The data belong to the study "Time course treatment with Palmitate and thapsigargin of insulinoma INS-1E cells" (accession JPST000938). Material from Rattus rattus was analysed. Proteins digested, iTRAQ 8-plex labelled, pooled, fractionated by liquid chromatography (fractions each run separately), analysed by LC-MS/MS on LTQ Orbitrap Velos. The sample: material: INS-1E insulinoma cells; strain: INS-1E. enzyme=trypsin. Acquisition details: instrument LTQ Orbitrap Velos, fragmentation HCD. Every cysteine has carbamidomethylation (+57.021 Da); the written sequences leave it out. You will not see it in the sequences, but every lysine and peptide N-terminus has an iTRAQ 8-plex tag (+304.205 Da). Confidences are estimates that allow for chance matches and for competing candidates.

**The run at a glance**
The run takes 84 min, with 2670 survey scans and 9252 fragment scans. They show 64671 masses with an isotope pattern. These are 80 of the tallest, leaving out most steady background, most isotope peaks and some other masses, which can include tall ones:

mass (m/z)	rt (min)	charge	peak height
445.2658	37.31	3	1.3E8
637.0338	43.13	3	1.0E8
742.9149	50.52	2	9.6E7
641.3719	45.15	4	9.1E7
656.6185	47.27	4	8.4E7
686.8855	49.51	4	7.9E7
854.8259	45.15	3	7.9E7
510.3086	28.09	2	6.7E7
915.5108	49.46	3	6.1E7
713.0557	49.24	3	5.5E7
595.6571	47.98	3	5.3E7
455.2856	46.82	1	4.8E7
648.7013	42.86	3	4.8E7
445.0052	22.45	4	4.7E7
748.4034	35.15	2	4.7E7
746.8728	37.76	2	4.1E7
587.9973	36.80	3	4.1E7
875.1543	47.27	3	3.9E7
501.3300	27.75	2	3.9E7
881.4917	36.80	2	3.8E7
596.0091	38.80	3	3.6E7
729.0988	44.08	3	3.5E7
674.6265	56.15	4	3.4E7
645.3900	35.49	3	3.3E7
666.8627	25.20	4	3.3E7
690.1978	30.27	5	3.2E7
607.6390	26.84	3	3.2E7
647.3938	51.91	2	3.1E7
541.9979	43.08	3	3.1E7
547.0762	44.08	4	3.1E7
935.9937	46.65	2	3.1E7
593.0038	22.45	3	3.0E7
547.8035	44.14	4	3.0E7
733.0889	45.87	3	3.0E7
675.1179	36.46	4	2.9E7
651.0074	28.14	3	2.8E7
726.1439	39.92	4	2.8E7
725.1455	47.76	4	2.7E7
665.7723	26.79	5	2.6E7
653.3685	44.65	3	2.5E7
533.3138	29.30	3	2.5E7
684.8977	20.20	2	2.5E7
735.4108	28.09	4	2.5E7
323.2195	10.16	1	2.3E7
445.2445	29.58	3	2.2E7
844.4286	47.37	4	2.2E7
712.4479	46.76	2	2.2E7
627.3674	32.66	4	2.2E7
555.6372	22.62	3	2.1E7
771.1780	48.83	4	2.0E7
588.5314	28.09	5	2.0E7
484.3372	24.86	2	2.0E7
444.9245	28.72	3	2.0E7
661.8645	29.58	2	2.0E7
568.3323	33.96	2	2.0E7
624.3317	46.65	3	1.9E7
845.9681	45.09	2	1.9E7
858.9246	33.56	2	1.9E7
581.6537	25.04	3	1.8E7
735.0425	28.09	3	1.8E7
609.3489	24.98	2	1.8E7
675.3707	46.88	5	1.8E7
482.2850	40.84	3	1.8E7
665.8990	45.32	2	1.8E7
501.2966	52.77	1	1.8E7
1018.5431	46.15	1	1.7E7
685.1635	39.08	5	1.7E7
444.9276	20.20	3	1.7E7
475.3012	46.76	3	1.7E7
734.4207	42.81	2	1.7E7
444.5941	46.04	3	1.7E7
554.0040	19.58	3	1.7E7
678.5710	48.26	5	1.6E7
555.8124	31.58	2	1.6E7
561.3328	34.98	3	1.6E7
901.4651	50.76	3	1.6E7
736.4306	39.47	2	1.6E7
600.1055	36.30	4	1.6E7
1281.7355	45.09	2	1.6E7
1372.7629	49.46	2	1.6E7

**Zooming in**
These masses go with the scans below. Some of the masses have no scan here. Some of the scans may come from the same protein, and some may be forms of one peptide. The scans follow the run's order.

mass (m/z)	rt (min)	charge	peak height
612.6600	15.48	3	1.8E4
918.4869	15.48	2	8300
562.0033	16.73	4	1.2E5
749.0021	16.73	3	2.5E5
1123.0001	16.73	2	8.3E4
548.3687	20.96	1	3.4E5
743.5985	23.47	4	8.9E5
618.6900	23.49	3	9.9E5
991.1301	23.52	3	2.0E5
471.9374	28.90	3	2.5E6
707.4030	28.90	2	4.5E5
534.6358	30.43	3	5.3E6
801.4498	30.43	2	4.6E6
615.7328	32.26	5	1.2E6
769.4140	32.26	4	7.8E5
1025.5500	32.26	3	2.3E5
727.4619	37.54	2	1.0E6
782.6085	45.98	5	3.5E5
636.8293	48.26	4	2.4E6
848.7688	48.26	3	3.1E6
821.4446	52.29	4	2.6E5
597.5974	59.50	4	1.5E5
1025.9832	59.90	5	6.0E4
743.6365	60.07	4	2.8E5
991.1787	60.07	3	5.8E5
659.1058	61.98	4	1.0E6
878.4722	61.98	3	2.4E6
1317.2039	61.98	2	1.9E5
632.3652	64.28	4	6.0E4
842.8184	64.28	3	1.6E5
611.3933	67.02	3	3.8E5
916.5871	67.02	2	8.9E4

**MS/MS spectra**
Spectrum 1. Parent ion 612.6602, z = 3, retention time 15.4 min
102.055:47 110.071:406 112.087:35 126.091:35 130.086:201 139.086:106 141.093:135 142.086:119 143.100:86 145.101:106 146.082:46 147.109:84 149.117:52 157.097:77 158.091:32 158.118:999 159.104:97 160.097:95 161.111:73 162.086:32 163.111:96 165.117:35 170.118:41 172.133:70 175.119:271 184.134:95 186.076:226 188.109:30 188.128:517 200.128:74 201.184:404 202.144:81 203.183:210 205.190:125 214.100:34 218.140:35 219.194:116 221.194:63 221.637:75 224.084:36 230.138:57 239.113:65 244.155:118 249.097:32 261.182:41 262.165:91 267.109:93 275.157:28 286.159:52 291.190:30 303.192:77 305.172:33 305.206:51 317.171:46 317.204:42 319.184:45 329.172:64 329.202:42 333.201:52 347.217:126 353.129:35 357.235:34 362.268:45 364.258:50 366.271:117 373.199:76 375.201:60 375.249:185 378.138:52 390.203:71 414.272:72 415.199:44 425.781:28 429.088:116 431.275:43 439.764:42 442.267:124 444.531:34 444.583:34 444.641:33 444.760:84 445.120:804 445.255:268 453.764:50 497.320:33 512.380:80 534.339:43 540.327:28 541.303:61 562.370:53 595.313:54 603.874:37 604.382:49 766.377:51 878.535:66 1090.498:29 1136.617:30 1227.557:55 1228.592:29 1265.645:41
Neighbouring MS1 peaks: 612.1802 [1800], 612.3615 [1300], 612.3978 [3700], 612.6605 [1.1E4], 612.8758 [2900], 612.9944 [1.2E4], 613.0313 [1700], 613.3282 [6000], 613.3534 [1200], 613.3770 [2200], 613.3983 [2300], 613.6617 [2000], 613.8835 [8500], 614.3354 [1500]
Interpreted peaks: y1 at 175.119, y3 at 375.201, y3++ at 188.109, y5 at 878.535, y5++ at 439.764, y7 at 1136.617, y8 at 1265.645, b1 at 442.267, b1++ at 221.637, b2++ at 286.159, b4++ at 415.199, y1-NH3 at 158.091, a1 at 414.272, E immonium at 102.055, H immonium at 110.071, R-NH3 immonium at 112.087
Rank 1: HEEEEAKAER
Chance of being right: 90%
From: Proteasome subunit alpha type-4 (Psma4, P21670, Rattus norvegicus)

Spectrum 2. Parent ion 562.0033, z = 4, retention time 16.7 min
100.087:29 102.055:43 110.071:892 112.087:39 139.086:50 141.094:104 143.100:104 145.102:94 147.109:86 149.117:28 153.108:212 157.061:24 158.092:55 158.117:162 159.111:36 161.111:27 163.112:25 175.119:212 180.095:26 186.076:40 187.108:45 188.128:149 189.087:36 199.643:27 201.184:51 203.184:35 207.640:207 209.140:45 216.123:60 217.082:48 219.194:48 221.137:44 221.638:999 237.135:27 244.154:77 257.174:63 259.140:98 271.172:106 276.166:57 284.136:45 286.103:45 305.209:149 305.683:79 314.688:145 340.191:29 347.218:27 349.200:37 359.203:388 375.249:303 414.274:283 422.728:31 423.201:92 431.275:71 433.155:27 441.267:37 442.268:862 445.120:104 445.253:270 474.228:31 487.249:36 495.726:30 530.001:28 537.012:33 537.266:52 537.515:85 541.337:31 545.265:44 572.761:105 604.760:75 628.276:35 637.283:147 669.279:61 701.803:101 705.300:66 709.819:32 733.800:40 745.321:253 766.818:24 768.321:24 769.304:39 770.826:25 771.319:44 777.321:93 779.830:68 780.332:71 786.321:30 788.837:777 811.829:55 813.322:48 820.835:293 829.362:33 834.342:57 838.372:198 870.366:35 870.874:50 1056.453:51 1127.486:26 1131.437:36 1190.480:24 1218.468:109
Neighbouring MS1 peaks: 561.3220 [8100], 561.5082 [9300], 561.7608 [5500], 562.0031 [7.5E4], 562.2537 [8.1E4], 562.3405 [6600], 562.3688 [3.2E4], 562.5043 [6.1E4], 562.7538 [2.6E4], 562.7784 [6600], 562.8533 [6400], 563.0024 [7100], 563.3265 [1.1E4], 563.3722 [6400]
Interpreted peaks: y1 at 175.119, y2 at 276.166, y3 at 423.201, y6 at 769.304, b1 at 442.268, b1++ at 221.638, b2 at 541.337, b2++ at 271.172, b3++ at 314.688, b5++ at 422.728, b6++ at 487.249, y1-NH3 at 158.092, y2-NH3 at 259.140, y3-CH4SO at 359.203, y4-CH4SO at 474.228, y5-CH4SO at 545.265, y6-CH4SO at 705.300, y7-CH4SO at 834.342, b3-H2O++ at 305.683, b4-H2O++ at 349.200, a1 at 414.274, internal SSEE at 433.155, E immonium at 102.055, H immonium at 110.071, R-NH3 immonium at 112.087, intact tag at 305.209
Rank 1: HVSSEEAM(ox)RECADM(ox)TR
Chance of being right: 99%
From: Transcription elongation factor A like 3 (Tceal6, M0RBL8, Rattus norvegicus)

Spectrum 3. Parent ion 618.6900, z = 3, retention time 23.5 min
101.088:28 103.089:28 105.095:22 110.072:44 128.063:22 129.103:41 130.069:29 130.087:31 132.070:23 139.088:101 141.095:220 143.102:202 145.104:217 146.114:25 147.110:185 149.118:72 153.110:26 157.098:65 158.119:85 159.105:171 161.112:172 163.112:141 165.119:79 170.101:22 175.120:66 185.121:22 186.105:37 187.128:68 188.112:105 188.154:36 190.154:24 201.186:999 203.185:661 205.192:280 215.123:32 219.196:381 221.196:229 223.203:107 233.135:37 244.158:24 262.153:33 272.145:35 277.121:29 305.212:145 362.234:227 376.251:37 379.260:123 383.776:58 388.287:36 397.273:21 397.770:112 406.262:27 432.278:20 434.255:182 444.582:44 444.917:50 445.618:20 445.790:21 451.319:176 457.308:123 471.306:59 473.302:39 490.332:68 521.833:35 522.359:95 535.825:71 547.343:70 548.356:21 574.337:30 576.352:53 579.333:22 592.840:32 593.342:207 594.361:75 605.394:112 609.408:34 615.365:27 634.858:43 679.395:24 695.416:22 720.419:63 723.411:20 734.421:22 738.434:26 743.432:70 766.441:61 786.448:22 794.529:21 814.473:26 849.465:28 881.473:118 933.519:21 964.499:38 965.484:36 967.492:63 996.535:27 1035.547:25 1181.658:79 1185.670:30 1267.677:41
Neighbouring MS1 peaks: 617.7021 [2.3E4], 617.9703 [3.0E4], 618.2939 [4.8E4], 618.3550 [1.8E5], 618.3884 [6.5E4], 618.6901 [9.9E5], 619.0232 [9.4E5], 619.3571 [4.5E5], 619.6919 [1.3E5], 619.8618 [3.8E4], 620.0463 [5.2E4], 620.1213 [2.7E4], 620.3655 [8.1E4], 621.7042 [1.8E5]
Interpreted peaks: y1 at 451.319, y2 at 522.359, b1 at 362.234, b2 at 794.529, b2++ at 397.770, b3++ at 471.306, b4++ at 535.825, b5 at 1185.670, b5++ at 593.342, y3-CH4SO at 605.394, y4-CH4SO at 720.419, y5-CH4SO at 849.465, y6-CH4SO at 996.535, intact tag at 305.212
Rank 1: GKFEDM(ox)AK
Chance of being right: 90%
From: High mobility group protein B1 (Hmgb1, P63159, Rattus norvegicus)

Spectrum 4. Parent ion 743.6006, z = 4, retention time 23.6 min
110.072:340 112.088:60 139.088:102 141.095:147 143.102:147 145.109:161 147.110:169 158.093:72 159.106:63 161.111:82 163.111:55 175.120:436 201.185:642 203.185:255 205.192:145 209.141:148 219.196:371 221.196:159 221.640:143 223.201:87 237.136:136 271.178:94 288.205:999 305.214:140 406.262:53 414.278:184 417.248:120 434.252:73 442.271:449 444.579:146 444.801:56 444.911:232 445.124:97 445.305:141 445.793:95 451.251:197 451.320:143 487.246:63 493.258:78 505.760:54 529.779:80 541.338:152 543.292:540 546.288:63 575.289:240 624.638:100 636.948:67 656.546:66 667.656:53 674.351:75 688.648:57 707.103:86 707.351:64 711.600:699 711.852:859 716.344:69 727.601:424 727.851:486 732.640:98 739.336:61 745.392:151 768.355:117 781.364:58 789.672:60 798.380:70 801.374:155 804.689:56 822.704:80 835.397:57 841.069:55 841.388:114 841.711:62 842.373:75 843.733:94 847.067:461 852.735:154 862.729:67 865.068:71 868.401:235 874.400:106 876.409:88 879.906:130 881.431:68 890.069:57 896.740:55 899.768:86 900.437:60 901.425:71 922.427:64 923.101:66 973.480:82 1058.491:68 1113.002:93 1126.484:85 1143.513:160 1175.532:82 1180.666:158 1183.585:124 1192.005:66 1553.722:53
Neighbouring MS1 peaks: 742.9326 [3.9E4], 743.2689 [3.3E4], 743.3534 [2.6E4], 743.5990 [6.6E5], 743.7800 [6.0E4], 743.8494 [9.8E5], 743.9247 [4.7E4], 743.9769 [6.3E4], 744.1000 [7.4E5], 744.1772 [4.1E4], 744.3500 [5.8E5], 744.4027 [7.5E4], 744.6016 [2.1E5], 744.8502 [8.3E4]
Compared with scan 2, this peptide measures about 726.39 Da heavier. Recurring here: scan 2's b1, b1++, b2, b2++, b6++ and y1.
Interpreted peaks: y1 at 175.120, y2 at 288.205, y3 at 417.248, y4 at 546.288, y5 at 674.351, y6 at 745.392, y7++ at 451.251, y9++ at 575.289, b1 at 442.271, b1++ at 221.640, b2 at 541.338, b2++ at 271.178, b6 at 973.480, b6++ at 487.246, y1-NH3 at 158.093, y8-NH3++ at 493.258, y9-CH4SO++ at 543.292, a1 at 414.278, p-CH4SO++++ at 727.601, p-NH3++++ at 739.336, H immonium at 110.072, R-NH3 immonium at 112.088, intact tag at 305.214, p-CH4SO++++ isotope at 727.851
Rank 1: HVSSEEAM(ox)RECADM(ox)TRAQEELR
Chance of being right: 90%
From: Transcription elongation factor A like 3 (Tceal6, M0RBL8, Rattus norvegicus)

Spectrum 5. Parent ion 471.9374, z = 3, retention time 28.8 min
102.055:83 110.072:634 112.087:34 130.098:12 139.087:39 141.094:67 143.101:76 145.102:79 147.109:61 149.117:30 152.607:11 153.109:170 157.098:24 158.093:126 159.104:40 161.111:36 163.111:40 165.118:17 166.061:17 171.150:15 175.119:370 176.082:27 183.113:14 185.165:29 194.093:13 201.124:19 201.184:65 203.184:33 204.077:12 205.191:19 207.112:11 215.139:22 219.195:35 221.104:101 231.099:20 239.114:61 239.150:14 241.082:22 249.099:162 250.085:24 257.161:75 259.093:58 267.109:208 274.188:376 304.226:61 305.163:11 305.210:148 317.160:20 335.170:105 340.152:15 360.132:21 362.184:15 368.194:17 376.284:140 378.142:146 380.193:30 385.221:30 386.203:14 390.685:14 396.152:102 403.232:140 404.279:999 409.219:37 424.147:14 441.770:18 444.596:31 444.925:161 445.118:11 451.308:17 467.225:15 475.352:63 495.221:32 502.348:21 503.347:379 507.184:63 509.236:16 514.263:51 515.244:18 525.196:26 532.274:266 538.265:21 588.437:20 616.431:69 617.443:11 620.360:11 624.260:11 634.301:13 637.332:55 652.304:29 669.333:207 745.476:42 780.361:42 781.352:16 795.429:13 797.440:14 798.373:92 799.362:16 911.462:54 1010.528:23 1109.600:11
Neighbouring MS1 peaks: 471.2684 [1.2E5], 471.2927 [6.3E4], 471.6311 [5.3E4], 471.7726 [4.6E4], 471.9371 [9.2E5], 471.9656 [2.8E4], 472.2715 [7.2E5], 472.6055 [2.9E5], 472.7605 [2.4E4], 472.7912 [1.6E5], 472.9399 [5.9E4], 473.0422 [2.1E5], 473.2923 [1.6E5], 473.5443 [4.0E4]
Interpreted peaks: y1 at 175.119, y2 at 274.188, y3 at 403.232, y4 at 532.274, y5 at 669.333, y5++ at 335.170, y6 at 798.373, y7 at 911.462, y8 at 1010.528, b1 at 404.279, b2 at 503.347, b3 at 616.431, b4 at 745.476, b5++ at 441.770, y1-NH3 at 158.093, y2-NH3 at 257.161, y3-H2O at 385.221, y3-NH3 at 386.203, y4-H2O at 514.263, y4-NH3 at 515.244, y5-NH3 at 652.304, y6-H2O at 780.361, y6-NH3 at 781.352, y6-H2O++ at 390.685, a1 at 376.284, a2 at 475.352, a3 at 588.437, internal EE-CO at 231.099, internal EH-CO at 239.114, internal EE-H2O at 241.082, internal EH-H2O at 249.099, internal EE at 259.093, internal EH at 267.109, internal LEH-H2O at 362.184, internal EHE-H2O at 378.142, internal LEH at 380.193, internal EHE at 396.152, internal HEEV at 495.221, internal LEHE at 509.236, internal EHEE at 525.196, E immonium at 102.055, H immonium at 110.072, R-NH3 immonium at 112.087, intact tag at 305.210, b3 isotope at 617.443
Rank 1: VVLEHEEVR
Chance of being right: 99%
From: Coatomer subunit gamma-1 (Copg1, Q4AEF8, Rattus norvegicus)

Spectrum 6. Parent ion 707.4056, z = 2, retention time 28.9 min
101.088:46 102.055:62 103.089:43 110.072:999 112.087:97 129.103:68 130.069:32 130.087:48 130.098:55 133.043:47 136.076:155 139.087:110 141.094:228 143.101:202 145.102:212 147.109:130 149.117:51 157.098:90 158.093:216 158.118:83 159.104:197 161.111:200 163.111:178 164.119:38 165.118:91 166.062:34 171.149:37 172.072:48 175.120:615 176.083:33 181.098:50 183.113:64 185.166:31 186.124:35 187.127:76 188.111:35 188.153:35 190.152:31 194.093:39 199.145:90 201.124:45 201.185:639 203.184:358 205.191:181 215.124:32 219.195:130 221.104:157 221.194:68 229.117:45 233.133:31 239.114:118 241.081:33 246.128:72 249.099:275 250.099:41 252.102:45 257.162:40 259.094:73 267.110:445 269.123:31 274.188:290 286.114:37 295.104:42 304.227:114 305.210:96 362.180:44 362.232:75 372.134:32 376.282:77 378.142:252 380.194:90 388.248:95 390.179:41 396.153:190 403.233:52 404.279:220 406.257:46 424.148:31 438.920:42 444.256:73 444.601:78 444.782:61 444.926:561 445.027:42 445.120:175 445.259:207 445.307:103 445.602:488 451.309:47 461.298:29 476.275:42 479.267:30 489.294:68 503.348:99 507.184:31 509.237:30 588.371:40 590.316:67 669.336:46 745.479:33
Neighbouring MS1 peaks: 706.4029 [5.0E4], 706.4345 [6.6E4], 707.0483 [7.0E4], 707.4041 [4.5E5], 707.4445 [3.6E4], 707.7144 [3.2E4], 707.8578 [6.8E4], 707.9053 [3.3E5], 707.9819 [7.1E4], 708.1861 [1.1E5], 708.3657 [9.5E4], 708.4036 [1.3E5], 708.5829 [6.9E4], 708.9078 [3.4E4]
Same neutral mass as scan 5, in a different charge state and at about the same time. The peaks in common include scan 5's b1, b2, b4, y1, y2, y3 and y5.
Interpreted peaks: y1 at 175.120, y2 at 274.188, y3 at 403.233, y5 at 669.336, b1 at 404.279, b2 at 503.348, b4 at 745.479, y1-NH3 at 158.093, y2-NH3 at 257.162, a1 at 376.282, internal LEH-H2O at 362.180, internal EHE-H2O at 378.142, internal LEH at 380.194, internal EHE at 396.153, internal VLEH at 479.267, internal LEHE at 509.237, E immonium at 102.055, H immonium at 110.072, R-NH3 immonium at 112.087, intact tag at 305.210
Rank 1: VVLEHEEVR
Chance of being right: 99%
From: Coatomer subunit gamma-1 (Copg1, Q4AEF8, Rattus norvegicus)

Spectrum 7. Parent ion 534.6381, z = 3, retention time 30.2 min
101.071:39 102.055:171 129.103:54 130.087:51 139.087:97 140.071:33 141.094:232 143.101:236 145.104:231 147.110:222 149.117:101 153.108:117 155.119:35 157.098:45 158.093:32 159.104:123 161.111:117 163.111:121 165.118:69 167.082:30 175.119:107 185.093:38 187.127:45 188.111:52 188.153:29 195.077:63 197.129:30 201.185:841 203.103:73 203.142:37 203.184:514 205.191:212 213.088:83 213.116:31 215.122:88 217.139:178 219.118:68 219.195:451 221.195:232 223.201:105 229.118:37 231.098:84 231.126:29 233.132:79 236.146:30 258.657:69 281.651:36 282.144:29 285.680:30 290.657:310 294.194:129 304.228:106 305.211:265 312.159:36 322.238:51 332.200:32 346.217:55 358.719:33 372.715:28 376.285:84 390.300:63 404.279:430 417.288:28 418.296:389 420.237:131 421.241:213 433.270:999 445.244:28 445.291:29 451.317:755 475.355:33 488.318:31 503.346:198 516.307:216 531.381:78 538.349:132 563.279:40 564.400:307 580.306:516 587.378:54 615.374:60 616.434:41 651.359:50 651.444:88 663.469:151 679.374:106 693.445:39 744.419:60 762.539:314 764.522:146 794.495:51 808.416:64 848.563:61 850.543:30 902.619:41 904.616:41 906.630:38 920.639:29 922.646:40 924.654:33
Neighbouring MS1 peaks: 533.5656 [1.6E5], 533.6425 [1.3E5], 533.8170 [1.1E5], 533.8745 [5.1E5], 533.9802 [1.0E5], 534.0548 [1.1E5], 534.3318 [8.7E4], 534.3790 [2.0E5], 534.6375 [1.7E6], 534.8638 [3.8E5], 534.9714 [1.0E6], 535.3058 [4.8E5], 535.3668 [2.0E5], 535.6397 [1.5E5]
Interpreted peaks: y1 at 451.317, y2 at 564.400, y3 at 693.445, y4 at 794.495, b1 at 433.270, b2 at 580.306, b3 at 679.374, b4 at 808.416, b2-CH4SO at 516.307, b2-NH3 at 563.279, b3-CH4SO at 615.374, b4-CH4SO at 744.419, Q immonium at 101.071, E immonium at 102.055, intact tag at 305.211
Rank 1: QM(ox)VETELK
Chance of being right: 99%
From: 14-3-3 protein epsilon (Ywhae, P62260, Rattus norvegicus)

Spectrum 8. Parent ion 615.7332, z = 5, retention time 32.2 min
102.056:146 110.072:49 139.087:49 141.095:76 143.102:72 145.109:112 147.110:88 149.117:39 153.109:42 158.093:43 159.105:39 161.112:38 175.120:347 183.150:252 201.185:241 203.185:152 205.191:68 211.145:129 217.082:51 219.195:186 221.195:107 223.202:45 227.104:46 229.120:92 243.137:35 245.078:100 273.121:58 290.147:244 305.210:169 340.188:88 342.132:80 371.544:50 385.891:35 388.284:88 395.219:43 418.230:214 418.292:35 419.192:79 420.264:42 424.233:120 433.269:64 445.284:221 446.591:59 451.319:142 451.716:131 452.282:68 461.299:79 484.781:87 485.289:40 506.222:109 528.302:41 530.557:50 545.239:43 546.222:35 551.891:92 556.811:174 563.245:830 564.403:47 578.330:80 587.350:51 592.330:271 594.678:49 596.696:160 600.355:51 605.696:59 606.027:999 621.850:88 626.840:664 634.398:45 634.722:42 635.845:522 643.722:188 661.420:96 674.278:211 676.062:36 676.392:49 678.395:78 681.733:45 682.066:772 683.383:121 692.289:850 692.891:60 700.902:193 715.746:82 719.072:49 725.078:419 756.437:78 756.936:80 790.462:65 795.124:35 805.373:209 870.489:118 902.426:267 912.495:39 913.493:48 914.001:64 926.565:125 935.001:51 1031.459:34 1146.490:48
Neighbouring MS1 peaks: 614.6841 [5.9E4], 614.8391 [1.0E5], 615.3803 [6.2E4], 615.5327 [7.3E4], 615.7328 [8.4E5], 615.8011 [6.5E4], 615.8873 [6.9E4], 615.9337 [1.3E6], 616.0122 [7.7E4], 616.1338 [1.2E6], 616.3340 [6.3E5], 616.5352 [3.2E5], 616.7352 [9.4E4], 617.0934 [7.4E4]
Interpreted peaks: y1 at 175.120, y2 at 290.147, y3 at 419.192, y4 at 506.222, y5 at 563.245, y6 at 692.289, y7 at 805.373, y8 at 902.426, y8++ at 451.716, y9 at 1031.459, y10 at 1146.490, b1 at 433.269, b4++ at 420.264, b5++ at 484.781, b6++ at 528.302, b7++ at 556.811, b7+++ at 371.544, b8++ at 592.330, b8+++ at 395.219, b9++ at 635.845, b9+++ at 424.233, b11+++ at 606.027, b12+++ at 643.722, b13+++ at 682.066, b14+++ at 725.078, b16+++ at 795.124, y1-NH3 at 158.093, y2-NH3 at 273.121, y5-H2O at 545.239, y5-NH3 at 546.222, y6-H2O at 674.278, b9-H2O++ at 626.840, b10-H2O++ at 683.383, internal PL-CO at 183.150, internal PL at 211.145, internal ES at 217.082, internal EP at 227.104, internal ID at 229.120, internal LE at 243.137, internal DE at 245.078, internal EPL at 340.188, internal DEP at 342.132, internal KID at 661.420, internal KIDE at 790.462, E immonium at 102.056, H immonium at 110.072, intact tag at 305.210, b5++ isotope at 485.289
Rank 1: QIRHESGASIKIDEPLEGSEDR
Chance of being right: 99%
From: Heterogeneous nuclear ribonucleoprotein K (Hnrnpk, P61980, Rattus norvegicus)

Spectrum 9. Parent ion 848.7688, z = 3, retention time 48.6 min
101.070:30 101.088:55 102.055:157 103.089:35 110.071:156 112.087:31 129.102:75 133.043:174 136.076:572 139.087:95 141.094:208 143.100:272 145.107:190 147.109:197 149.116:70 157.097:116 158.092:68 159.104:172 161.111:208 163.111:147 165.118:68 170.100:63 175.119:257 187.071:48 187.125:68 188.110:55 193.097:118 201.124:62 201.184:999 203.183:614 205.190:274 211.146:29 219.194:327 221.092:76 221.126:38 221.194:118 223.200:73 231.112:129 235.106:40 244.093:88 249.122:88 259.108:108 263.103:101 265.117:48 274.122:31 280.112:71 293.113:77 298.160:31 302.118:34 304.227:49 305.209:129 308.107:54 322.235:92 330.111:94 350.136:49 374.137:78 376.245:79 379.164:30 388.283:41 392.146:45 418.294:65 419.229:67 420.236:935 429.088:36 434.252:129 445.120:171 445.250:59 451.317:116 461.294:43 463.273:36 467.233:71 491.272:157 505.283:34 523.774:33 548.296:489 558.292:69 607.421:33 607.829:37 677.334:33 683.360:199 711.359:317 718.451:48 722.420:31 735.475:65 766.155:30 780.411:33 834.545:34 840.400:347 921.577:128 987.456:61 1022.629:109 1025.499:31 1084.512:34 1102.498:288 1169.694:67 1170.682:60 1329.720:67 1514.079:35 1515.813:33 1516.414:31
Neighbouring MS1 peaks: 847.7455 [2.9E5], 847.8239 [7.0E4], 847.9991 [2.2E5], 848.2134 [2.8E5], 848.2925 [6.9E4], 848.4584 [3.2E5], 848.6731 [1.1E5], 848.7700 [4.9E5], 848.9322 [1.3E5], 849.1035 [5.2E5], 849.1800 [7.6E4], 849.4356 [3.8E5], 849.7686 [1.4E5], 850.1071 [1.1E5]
Interpreted peaks: y1 at 175.119, y2 at 607.421, y3 at 735.475, y4 at 834.545, y5 at 921.577, y5++ at 461.294, y6 at 1022.629, y7 at 1169.694, y8 at 1329.720, b1 at 420.236, b2 at 491.272, b3 at 548.296, b4 at 711.359, b5 at 840.400, b6 at 987.456, b7 at 1102.498, y1-NH3 at 158.092, y3-NH3 at 718.451, a4 at 683.360, internal GYE at 350.136, internal EFD-H2O at 374.137, internal EFD at 392.146, Q immonium at 101.070, E immonium at 102.055, R-NH3 immonium at 112.087, C(cam) immonium at 133.043, Y immonium at 136.076, intact tag at 305.209, y7 isotope at 1170.682
Rank 1: DAGYEFDICFTSVQKR
Chance of being right: 99%
From: Phosphoglycerate mutase 1 (Pgam1, P25113, Rattus norvegicus)

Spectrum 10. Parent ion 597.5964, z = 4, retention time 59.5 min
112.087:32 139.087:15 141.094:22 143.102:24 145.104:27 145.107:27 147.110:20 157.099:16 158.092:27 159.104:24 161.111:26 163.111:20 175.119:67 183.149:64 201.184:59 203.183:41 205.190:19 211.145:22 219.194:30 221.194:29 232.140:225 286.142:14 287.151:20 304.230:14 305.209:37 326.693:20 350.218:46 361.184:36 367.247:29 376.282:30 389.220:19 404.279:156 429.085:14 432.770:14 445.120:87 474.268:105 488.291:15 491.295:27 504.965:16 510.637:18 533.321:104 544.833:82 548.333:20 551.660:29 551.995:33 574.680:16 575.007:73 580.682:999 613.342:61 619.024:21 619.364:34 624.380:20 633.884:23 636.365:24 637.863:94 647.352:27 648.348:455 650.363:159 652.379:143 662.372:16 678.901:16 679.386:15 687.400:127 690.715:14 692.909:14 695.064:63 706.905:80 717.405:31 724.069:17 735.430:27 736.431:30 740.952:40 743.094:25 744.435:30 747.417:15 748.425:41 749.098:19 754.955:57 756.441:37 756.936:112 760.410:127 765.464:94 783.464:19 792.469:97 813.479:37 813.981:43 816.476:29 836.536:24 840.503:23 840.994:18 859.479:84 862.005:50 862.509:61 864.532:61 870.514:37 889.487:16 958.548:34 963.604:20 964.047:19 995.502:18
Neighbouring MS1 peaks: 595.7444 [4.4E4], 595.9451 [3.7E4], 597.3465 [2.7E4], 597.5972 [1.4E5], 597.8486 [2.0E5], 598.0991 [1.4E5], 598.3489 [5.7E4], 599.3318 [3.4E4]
Interpreted peaks: y1 at 175.119, y2 at 232.140, y3 at 361.184, y4 at 474.268, y6++ at 389.220, y8++ at 488.291, y9++ at 544.833, y11++ at 637.863, y12++ at 687.400, y13+++ at 510.637, y14+++ at 548.333, y15++ at 870.514, y15+++ at 580.682, y16+++ at 619.024, b1 at 404.279, b2 at 533.321, b3 at 648.348, b9++ at 650.363, b10++ at 706.905, b11++ at 756.441, y1-NH3 at 158.092, y5-NH3 at 613.342, y6-NH3 at 760.410, y7-NH3 at 859.479, y8-NH3 at 958.548, y13-NH3++ at 756.936, y14-NH3++ at 813.479, y15-NH3++ at 862.005, a1 at 376.282, internal VG at 157.099, internal PI-CO at 183.149, internal PI at 211.145, internal VGE at 286.142, internal PIR at 367.247, internal PIRVGE at 652.379, R-NH3 immonium at 112.087, intact tag at 305.209, y16+++ isotope at 619.364, y14-NH3++ isotope at 813.981, y15-NH3++ isotope at 862.509
Rank 1: VEDPIRVGEIVVFRIEGR
Chance of being right: 99%
From: Signal peptidase complex catalytic subunit SEC11A (Sec11a, P42667, Rattus norvegicus)

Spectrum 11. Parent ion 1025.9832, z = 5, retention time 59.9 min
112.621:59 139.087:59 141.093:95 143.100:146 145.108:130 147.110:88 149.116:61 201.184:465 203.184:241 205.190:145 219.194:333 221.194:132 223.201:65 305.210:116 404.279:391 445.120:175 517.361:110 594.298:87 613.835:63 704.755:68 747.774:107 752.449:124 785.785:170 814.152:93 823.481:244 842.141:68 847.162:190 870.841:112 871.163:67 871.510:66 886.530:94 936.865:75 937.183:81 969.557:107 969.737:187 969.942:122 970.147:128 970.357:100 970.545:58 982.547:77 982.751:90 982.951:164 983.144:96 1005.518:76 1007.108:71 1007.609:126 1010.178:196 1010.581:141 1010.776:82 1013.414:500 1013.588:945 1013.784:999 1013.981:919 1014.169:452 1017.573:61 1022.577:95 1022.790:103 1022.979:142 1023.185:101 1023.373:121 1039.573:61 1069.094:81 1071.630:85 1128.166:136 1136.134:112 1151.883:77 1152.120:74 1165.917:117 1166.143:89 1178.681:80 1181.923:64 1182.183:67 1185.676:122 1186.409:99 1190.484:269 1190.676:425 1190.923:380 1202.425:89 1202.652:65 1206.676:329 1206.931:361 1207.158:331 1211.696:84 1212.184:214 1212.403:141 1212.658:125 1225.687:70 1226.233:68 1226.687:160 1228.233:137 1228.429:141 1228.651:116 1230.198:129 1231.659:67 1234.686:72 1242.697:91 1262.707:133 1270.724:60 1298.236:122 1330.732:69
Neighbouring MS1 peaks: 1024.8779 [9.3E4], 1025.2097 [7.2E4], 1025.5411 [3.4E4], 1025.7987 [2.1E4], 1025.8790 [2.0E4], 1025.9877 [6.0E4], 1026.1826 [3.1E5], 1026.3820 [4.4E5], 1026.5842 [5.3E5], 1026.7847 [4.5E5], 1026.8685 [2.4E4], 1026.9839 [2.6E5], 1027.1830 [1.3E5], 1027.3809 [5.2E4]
Interpreted peaks: none
Rank 1: none found

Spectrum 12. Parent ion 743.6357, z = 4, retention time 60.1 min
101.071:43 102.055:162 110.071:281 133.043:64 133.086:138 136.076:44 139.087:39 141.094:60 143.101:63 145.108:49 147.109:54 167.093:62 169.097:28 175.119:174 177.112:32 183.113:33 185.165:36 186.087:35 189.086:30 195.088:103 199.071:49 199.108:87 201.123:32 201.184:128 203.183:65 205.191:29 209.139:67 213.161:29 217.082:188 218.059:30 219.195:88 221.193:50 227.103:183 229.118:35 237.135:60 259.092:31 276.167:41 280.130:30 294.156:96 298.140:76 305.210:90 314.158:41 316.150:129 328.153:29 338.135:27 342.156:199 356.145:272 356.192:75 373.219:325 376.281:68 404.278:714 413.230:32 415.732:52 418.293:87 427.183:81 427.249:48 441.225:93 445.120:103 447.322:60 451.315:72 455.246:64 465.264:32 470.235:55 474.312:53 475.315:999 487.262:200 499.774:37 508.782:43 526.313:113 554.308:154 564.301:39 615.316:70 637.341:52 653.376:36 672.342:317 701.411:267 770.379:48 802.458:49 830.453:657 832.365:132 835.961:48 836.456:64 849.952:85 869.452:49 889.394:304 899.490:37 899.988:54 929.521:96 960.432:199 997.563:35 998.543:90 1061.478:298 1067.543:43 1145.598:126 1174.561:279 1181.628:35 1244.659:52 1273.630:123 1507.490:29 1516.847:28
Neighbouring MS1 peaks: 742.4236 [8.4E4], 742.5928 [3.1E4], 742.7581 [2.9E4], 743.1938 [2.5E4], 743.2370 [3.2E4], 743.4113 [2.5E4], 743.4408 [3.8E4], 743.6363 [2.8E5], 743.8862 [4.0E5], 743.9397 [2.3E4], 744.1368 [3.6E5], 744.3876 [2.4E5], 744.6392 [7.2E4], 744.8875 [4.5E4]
Interpreted peaks: y1 at 175.119, y2 at 276.167, y3 at 373.219, y4 at 487.262, y5 at 615.316, y6 at 672.342, y7 at 832.365, y8 at 889.394, y9 at 960.432, y10 at 1061.478, y11 at 1174.561, y12 at 1273.630, b1 at 404.278, b2 at 475.315, b4 at 701.411, b5 at 830.453, b6 at 929.521, b8 at 1145.598, b9 at 1244.659, b13++ at 849.952, b14++ at 899.490, y3-NH3 at 356.192, y4-NH3 at 470.235, b7-H2O at 998.543, a1 at 376.281, a2 at 447.322, a5 at 802.458, internal GH-CO at 167.093, internal AP at 169.097, internal VI-CO at 185.165, internal GQ at 186.087, internal SE-CO at 189.086, internal GH at 195.088, internal SE-H2O at 199.071, internal PT at 199.108, internal EV-CO at 201.123, internal HV-CO at 209.139, internal VI at 213.161, internal SE at 217.082, internal GC at 218.059, internal PE at 227.103, internal EV at 229.118, internal HV at 237.135, internal EE at 259.092, internal APE-H2O at 280.130, internal GHV at 294.156, internal APE at 298.140, internal EVS at 316.150, internal PEE-H2O at 338.135, internal FGH at 342.156, internal PEE at 356.145, internal APEE at 427.183, internal FGHV at 441.225, internal IFGH at 455.246, Q immonium at 101.071, E immonium at 102.055, H immonium at 110.071, C(cam) immonium at 133.043, intact tag at 305.210, b14++ isotope at 899.988
Rank 1: VAPEEVSEVIFGHVLTAGCGQNPTR
Chance of being right: 99%
From: Acetyl-CoA acetyltransferase, cytosolic (Acat2, Q5XI22, Rattus norvegicus)

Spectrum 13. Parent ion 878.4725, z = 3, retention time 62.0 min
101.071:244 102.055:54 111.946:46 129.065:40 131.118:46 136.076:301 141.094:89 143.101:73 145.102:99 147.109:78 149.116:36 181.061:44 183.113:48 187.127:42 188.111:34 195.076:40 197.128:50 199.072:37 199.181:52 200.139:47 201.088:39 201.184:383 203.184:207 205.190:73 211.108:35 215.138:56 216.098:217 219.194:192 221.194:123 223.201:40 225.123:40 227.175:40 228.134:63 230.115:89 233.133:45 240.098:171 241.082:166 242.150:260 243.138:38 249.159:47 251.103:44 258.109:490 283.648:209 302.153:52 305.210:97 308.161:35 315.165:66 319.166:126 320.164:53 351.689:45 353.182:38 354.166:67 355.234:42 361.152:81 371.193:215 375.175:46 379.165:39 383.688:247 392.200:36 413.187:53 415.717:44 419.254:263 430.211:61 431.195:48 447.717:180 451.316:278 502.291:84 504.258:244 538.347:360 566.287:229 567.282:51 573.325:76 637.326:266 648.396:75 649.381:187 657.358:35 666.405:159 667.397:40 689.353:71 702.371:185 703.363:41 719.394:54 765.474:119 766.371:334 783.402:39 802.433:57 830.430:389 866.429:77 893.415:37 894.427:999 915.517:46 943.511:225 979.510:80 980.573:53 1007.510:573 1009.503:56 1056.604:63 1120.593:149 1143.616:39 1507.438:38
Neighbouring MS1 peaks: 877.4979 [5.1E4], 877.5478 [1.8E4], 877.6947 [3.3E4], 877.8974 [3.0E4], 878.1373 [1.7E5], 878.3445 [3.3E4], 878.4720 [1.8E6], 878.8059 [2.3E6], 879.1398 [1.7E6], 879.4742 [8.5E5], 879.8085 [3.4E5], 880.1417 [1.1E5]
Interpreted peaks: y1 at 451.316, y2 at 538.347, y3 at 666.405, y4 at 765.474, y6 at 980.573, y7 at 1143.616, b1 at 419.254, b2 at 566.287, b3 at 637.326, b4 at 766.371, b5 at 894.427, b6 at 1007.510, b7 at 1120.593, y3-H2O at 648.396, y3-NH3 at 649.381, b2-CH4SO at 502.291, b3-CH4SO at 573.325, b4-CH4SO at 702.371, b5-CH4SO at 830.430, b6-CH4SO at 943.511, b7-CH4SO at 1056.604, a5 at 866.429, a6 at 979.510, internal SQV at 315.165, internal EQI-H2O at 353.182, internal QII at 355.234, internal YSQ-H2O at 361.152, internal EQI at 371.193, internal YSQ at 379.165, Q immonium at 101.071, E immonium at 102.055, Y immonium at 136.076, intact tag at 305.210, b2 isotope at 567.282, b4-CH4SO isotope at 703.363
Rank 1: NM(ox)AEQIIQEIYSQVQSK
Chance of being right: 99%
From: Transketolase (Tkt, P50137, Rattus norvegicus)

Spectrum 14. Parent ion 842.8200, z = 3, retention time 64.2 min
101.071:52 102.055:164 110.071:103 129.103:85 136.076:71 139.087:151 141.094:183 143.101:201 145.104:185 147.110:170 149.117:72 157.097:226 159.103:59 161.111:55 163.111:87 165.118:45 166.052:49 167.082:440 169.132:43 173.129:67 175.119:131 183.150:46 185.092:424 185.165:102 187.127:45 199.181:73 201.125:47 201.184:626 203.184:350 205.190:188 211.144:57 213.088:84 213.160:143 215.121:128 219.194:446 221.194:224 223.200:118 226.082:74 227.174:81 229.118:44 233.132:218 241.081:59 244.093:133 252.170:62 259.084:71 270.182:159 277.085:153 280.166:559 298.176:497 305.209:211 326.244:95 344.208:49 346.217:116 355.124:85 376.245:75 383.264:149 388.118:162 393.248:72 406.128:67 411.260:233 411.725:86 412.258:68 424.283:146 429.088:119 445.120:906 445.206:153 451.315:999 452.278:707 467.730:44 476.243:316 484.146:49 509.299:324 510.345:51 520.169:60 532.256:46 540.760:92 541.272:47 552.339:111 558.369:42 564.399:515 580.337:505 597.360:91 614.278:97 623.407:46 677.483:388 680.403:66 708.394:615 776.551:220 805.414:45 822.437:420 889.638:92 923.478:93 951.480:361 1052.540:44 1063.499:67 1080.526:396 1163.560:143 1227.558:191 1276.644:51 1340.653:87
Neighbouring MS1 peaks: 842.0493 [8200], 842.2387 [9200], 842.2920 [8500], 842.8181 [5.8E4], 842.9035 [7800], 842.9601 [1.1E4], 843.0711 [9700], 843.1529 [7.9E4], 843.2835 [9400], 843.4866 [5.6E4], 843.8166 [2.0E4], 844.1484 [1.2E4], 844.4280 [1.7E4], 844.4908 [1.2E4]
Interpreted peaks: y1 at 451.315, y2 at 564.399, y3 at 677.483, y4 at 776.551, y5 at 889.638, b1 at 452.278, b2 at 509.299, b3 at 580.337, b4 at 708.394, b5 at 822.437, b6 at 951.480, b7 at 1080.526, b8 at 1227.558, b5-NH3 at 805.414, b7-NH3 at 1063.499, b8-CH4SO at 1163.560, b9-CH4SO at 1276.644, a1 at 424.283, a3 at 552.339, a4 at 680.403, a6 at 923.478, a7 at 1052.540, internal LPS-H2O at 280.166, internal LPS at 298.176, internal ILV at 326.244, internal EEM(ox)-H2O at 388.118, internal EEM(ox) at 406.128, internal LPSI at 411.260, internal M(ox)LPS at 445.206, internal NEEM(ox) at 520.169, internal PSILVL at 623.407, Q immonium at 101.071, E immonium at 102.055, intact tag at 305.209, internal LPSI isotope at 412.258
Rank 1: FGAQNEEM(ox)LPSILVLLK
Chance of being right: 99%
From: Coatomer subunit gamma-1 (Copg1, Q4AEF8, Rattus norvegicus)

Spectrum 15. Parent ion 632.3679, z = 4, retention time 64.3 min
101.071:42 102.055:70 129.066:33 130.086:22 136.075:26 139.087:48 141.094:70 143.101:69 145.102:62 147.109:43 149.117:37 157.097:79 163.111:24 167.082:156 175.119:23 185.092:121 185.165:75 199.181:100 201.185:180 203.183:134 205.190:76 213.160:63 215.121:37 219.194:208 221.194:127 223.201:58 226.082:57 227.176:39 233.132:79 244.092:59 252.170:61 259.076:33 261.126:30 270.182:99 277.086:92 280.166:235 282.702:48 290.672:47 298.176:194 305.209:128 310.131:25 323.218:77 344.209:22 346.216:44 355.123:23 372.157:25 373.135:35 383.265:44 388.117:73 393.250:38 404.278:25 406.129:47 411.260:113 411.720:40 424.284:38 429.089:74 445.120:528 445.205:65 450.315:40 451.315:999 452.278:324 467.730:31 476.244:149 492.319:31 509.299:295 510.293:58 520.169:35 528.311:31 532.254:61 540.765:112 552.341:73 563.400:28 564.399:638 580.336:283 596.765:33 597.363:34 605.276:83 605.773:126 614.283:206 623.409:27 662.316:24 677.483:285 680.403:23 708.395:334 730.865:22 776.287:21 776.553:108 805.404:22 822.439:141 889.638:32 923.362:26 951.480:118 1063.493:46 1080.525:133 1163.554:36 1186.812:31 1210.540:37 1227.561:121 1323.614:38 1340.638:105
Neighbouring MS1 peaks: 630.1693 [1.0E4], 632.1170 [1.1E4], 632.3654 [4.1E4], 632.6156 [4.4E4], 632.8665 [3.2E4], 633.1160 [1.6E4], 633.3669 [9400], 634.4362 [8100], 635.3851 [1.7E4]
Same neutral mass as scan 14, in a different charge state and at about the same time. The peaks in common include scan 14's b6, b7, b8, y1, y2, y3, y4 and y5.
Interpreted peaks: y1 at 451.315, y2 at 564.399, y2++ at 282.702, y3 at 677.483, y4 at 776.553, y5 at 889.638, y8 at 1186.812, b1 at 452.278, b2 at 509.299, b3 at 580.336, b4 at 708.395, b5 at 822.439, b6 at 951.480, b7 at 1080.525, b8 at 1227.561, b9 at 1340.638, b5-NH3 at 805.404, b7-NH3 at 1063.493, b8-CH4SO at 1163.554, b8-NH3 at 1210.540, b9-NH3 at 1323.614, a1 at 424.284, a3 at 552.341, a4 at 680.403, internal GA at 129.066, internal PS-CO at 157.097, internal PS-H2O at 167.082, internal PS at 185.092, internal LV-CO at 185.165, internal IL-CO at 199.181, internal LV at 213.160, internal NE-H2O at 226.082, internal IL at 227.176, internal M(ox)L-CO at 233.132, internal NE at 244.092, internal EM(ox)-H2O at 259.076, internal M(ox)L at 261.126, internal EM(ox) at 277.086, internal LPS-H2O at 280.166, internal LPS at 298.176, internal NEE-H2O at 355.123, internal NEE at 373.135, internal EEM(ox)-H2O at 388.117, internal EEM(ox) at 406.129, internal LPSI at 411.260, internal M(ox)LPS at 445.205, internal NEEM(ox) at 520.169, internal PSILVL at 623.409, Q immonium at 101.071, E immonium at 102.055, intact tag at 305.209
Rank 1: FGAQNEEM(ox)LPSILVLLK
Chance of being right: 99%
From: Coatomer subunit gamma-1 (Copg1, Q4AEF8, Rattus norvegicus)

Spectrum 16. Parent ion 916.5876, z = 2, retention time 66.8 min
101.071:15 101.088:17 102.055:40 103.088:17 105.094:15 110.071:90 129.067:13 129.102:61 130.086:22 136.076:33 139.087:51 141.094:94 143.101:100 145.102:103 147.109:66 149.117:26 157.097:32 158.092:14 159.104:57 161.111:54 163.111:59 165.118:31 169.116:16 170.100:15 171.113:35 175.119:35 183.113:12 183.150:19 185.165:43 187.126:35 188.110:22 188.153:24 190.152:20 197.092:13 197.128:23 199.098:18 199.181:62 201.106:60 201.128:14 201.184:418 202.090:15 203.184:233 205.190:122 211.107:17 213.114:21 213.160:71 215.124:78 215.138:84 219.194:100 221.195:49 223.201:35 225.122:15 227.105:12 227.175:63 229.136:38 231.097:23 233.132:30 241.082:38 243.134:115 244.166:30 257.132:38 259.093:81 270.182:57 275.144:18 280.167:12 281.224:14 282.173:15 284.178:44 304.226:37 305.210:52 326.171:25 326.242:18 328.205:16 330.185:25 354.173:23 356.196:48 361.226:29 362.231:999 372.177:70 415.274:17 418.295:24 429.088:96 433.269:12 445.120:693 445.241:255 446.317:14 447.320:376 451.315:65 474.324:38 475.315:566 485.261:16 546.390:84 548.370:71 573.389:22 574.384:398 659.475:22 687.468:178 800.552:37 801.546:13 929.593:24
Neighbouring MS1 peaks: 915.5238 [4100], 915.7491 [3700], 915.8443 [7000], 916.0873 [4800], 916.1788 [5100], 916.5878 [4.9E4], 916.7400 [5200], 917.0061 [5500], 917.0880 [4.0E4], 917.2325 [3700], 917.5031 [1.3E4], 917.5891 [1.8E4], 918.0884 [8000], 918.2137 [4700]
Interpreted peaks: y1 at 451.315, y2 at 548.370, b1 at 362.231, b2 at 475.315, b3 at 574.384, b4 at 687.468, b5 at 800.552, b6 at 929.593, a2 at 447.320, a3 at 546.390, a4 at 659.475, internal IVL at 326.242, internal LEE at 372.177, internal LLEE at 485.261, E immonium at 102.055, intact tag at 305.210, b5 isotope at 801.546
Rank 1: GIVLLEELLPK
Chance of being right: 99%
From: Mitochondrial fission 1 protein (Fis1, P84817, Rattus norvegicus)

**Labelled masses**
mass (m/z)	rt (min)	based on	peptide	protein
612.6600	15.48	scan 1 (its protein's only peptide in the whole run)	HEEEEAKAER	Psma4 (rests on one peptide)
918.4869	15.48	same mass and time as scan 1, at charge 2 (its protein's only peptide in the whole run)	HEEEEAKAER	Psma4 (rests on one peptide)
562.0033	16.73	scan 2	HVSSEEAM(ox)RECADM(ox)TR	Tceal6
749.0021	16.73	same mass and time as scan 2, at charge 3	HVSSEEAM(ox)RECADM(ox)TR	Tceal6
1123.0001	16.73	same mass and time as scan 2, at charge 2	HVSSEEAM(ox)RECADM(ox)TR	Tceal6
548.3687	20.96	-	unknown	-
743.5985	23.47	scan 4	HVSSEEAM(ox)RECADM(ox)TRAQEELR	Tceal6
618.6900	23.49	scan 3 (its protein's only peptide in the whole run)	GKFEDM(ox)AK	Hmgb1 (rests on one peptide)
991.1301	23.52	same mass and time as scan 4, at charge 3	HVSSEEAM(ox)RECADM(ox)TRAQEELR	Tceal6
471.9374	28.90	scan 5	VVLEHEEVR	Copg1
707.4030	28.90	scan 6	VVLEHEEVR	Copg1
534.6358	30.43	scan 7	QM(ox)VETELK	Ywhae
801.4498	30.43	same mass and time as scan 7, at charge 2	QM(ox)VETELK	Ywhae
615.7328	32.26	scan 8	QIRHESGASIKIDEPLEGSEDR	Hnrnpk
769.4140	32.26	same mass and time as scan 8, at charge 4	QIRHESGASIKIDEPLEGSEDR	Hnrnpk
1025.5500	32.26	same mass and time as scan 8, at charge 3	QIRHESGASIKIDEPLEGSEDR	Hnrnpk
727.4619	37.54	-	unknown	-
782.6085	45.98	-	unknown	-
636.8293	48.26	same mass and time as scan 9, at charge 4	DAGYEFDICFTSVQKR	Pgam1
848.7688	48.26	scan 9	DAGYEFDICFTSVQKR	Pgam1
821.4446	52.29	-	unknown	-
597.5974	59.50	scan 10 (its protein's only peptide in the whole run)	VEDPIRVGEIVVFRIEGR	Sec11a (rests on one peptide)
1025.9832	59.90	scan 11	unknown	-
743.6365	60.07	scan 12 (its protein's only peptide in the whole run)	VAPEEVSEVIFGHVLTAGCGQNPTR	Acat2 (rests on one peptide)
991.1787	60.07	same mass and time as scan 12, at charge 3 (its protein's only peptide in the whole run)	VAPEEVSEVIFGHVLTAGCGQNPTR	Acat2 (rests on one peptide)
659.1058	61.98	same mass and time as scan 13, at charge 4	NM(ox)AEQIIQEIYSQVQSK	Tkt
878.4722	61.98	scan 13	NM(ox)AEQIIQEIYSQVQSK	Tkt
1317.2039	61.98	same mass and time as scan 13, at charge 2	NM(ox)AEQIIQEIYSQVQSK	Tkt
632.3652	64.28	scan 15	FGAQNEEM(ox)LPSILVLLK	Copg1
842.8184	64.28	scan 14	FGAQNEEM(ox)LPSILVLLK	Copg1
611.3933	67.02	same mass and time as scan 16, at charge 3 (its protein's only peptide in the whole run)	GIVLLEELLPK	Fis1 (rests on one peptide)
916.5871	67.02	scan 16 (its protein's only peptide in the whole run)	GIVLLEELLPK	Fis1 (rests on one peptide)

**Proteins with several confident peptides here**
- Scans 2 and 4: 2 peptides of Transcription elongation factor A like 3 (Tceal6, M0RBL8, Rattus norvegicus). These scans cover residues 131-152 of its 199 residues.
- Scans 5, 6, 14 and 15: 2 peptides of Coatomer subunit gamma-1 (Copg1, Q4AEF8, Rattus norvegicus). These scans cover residues 480-488 and 498-514 of its 874 residues.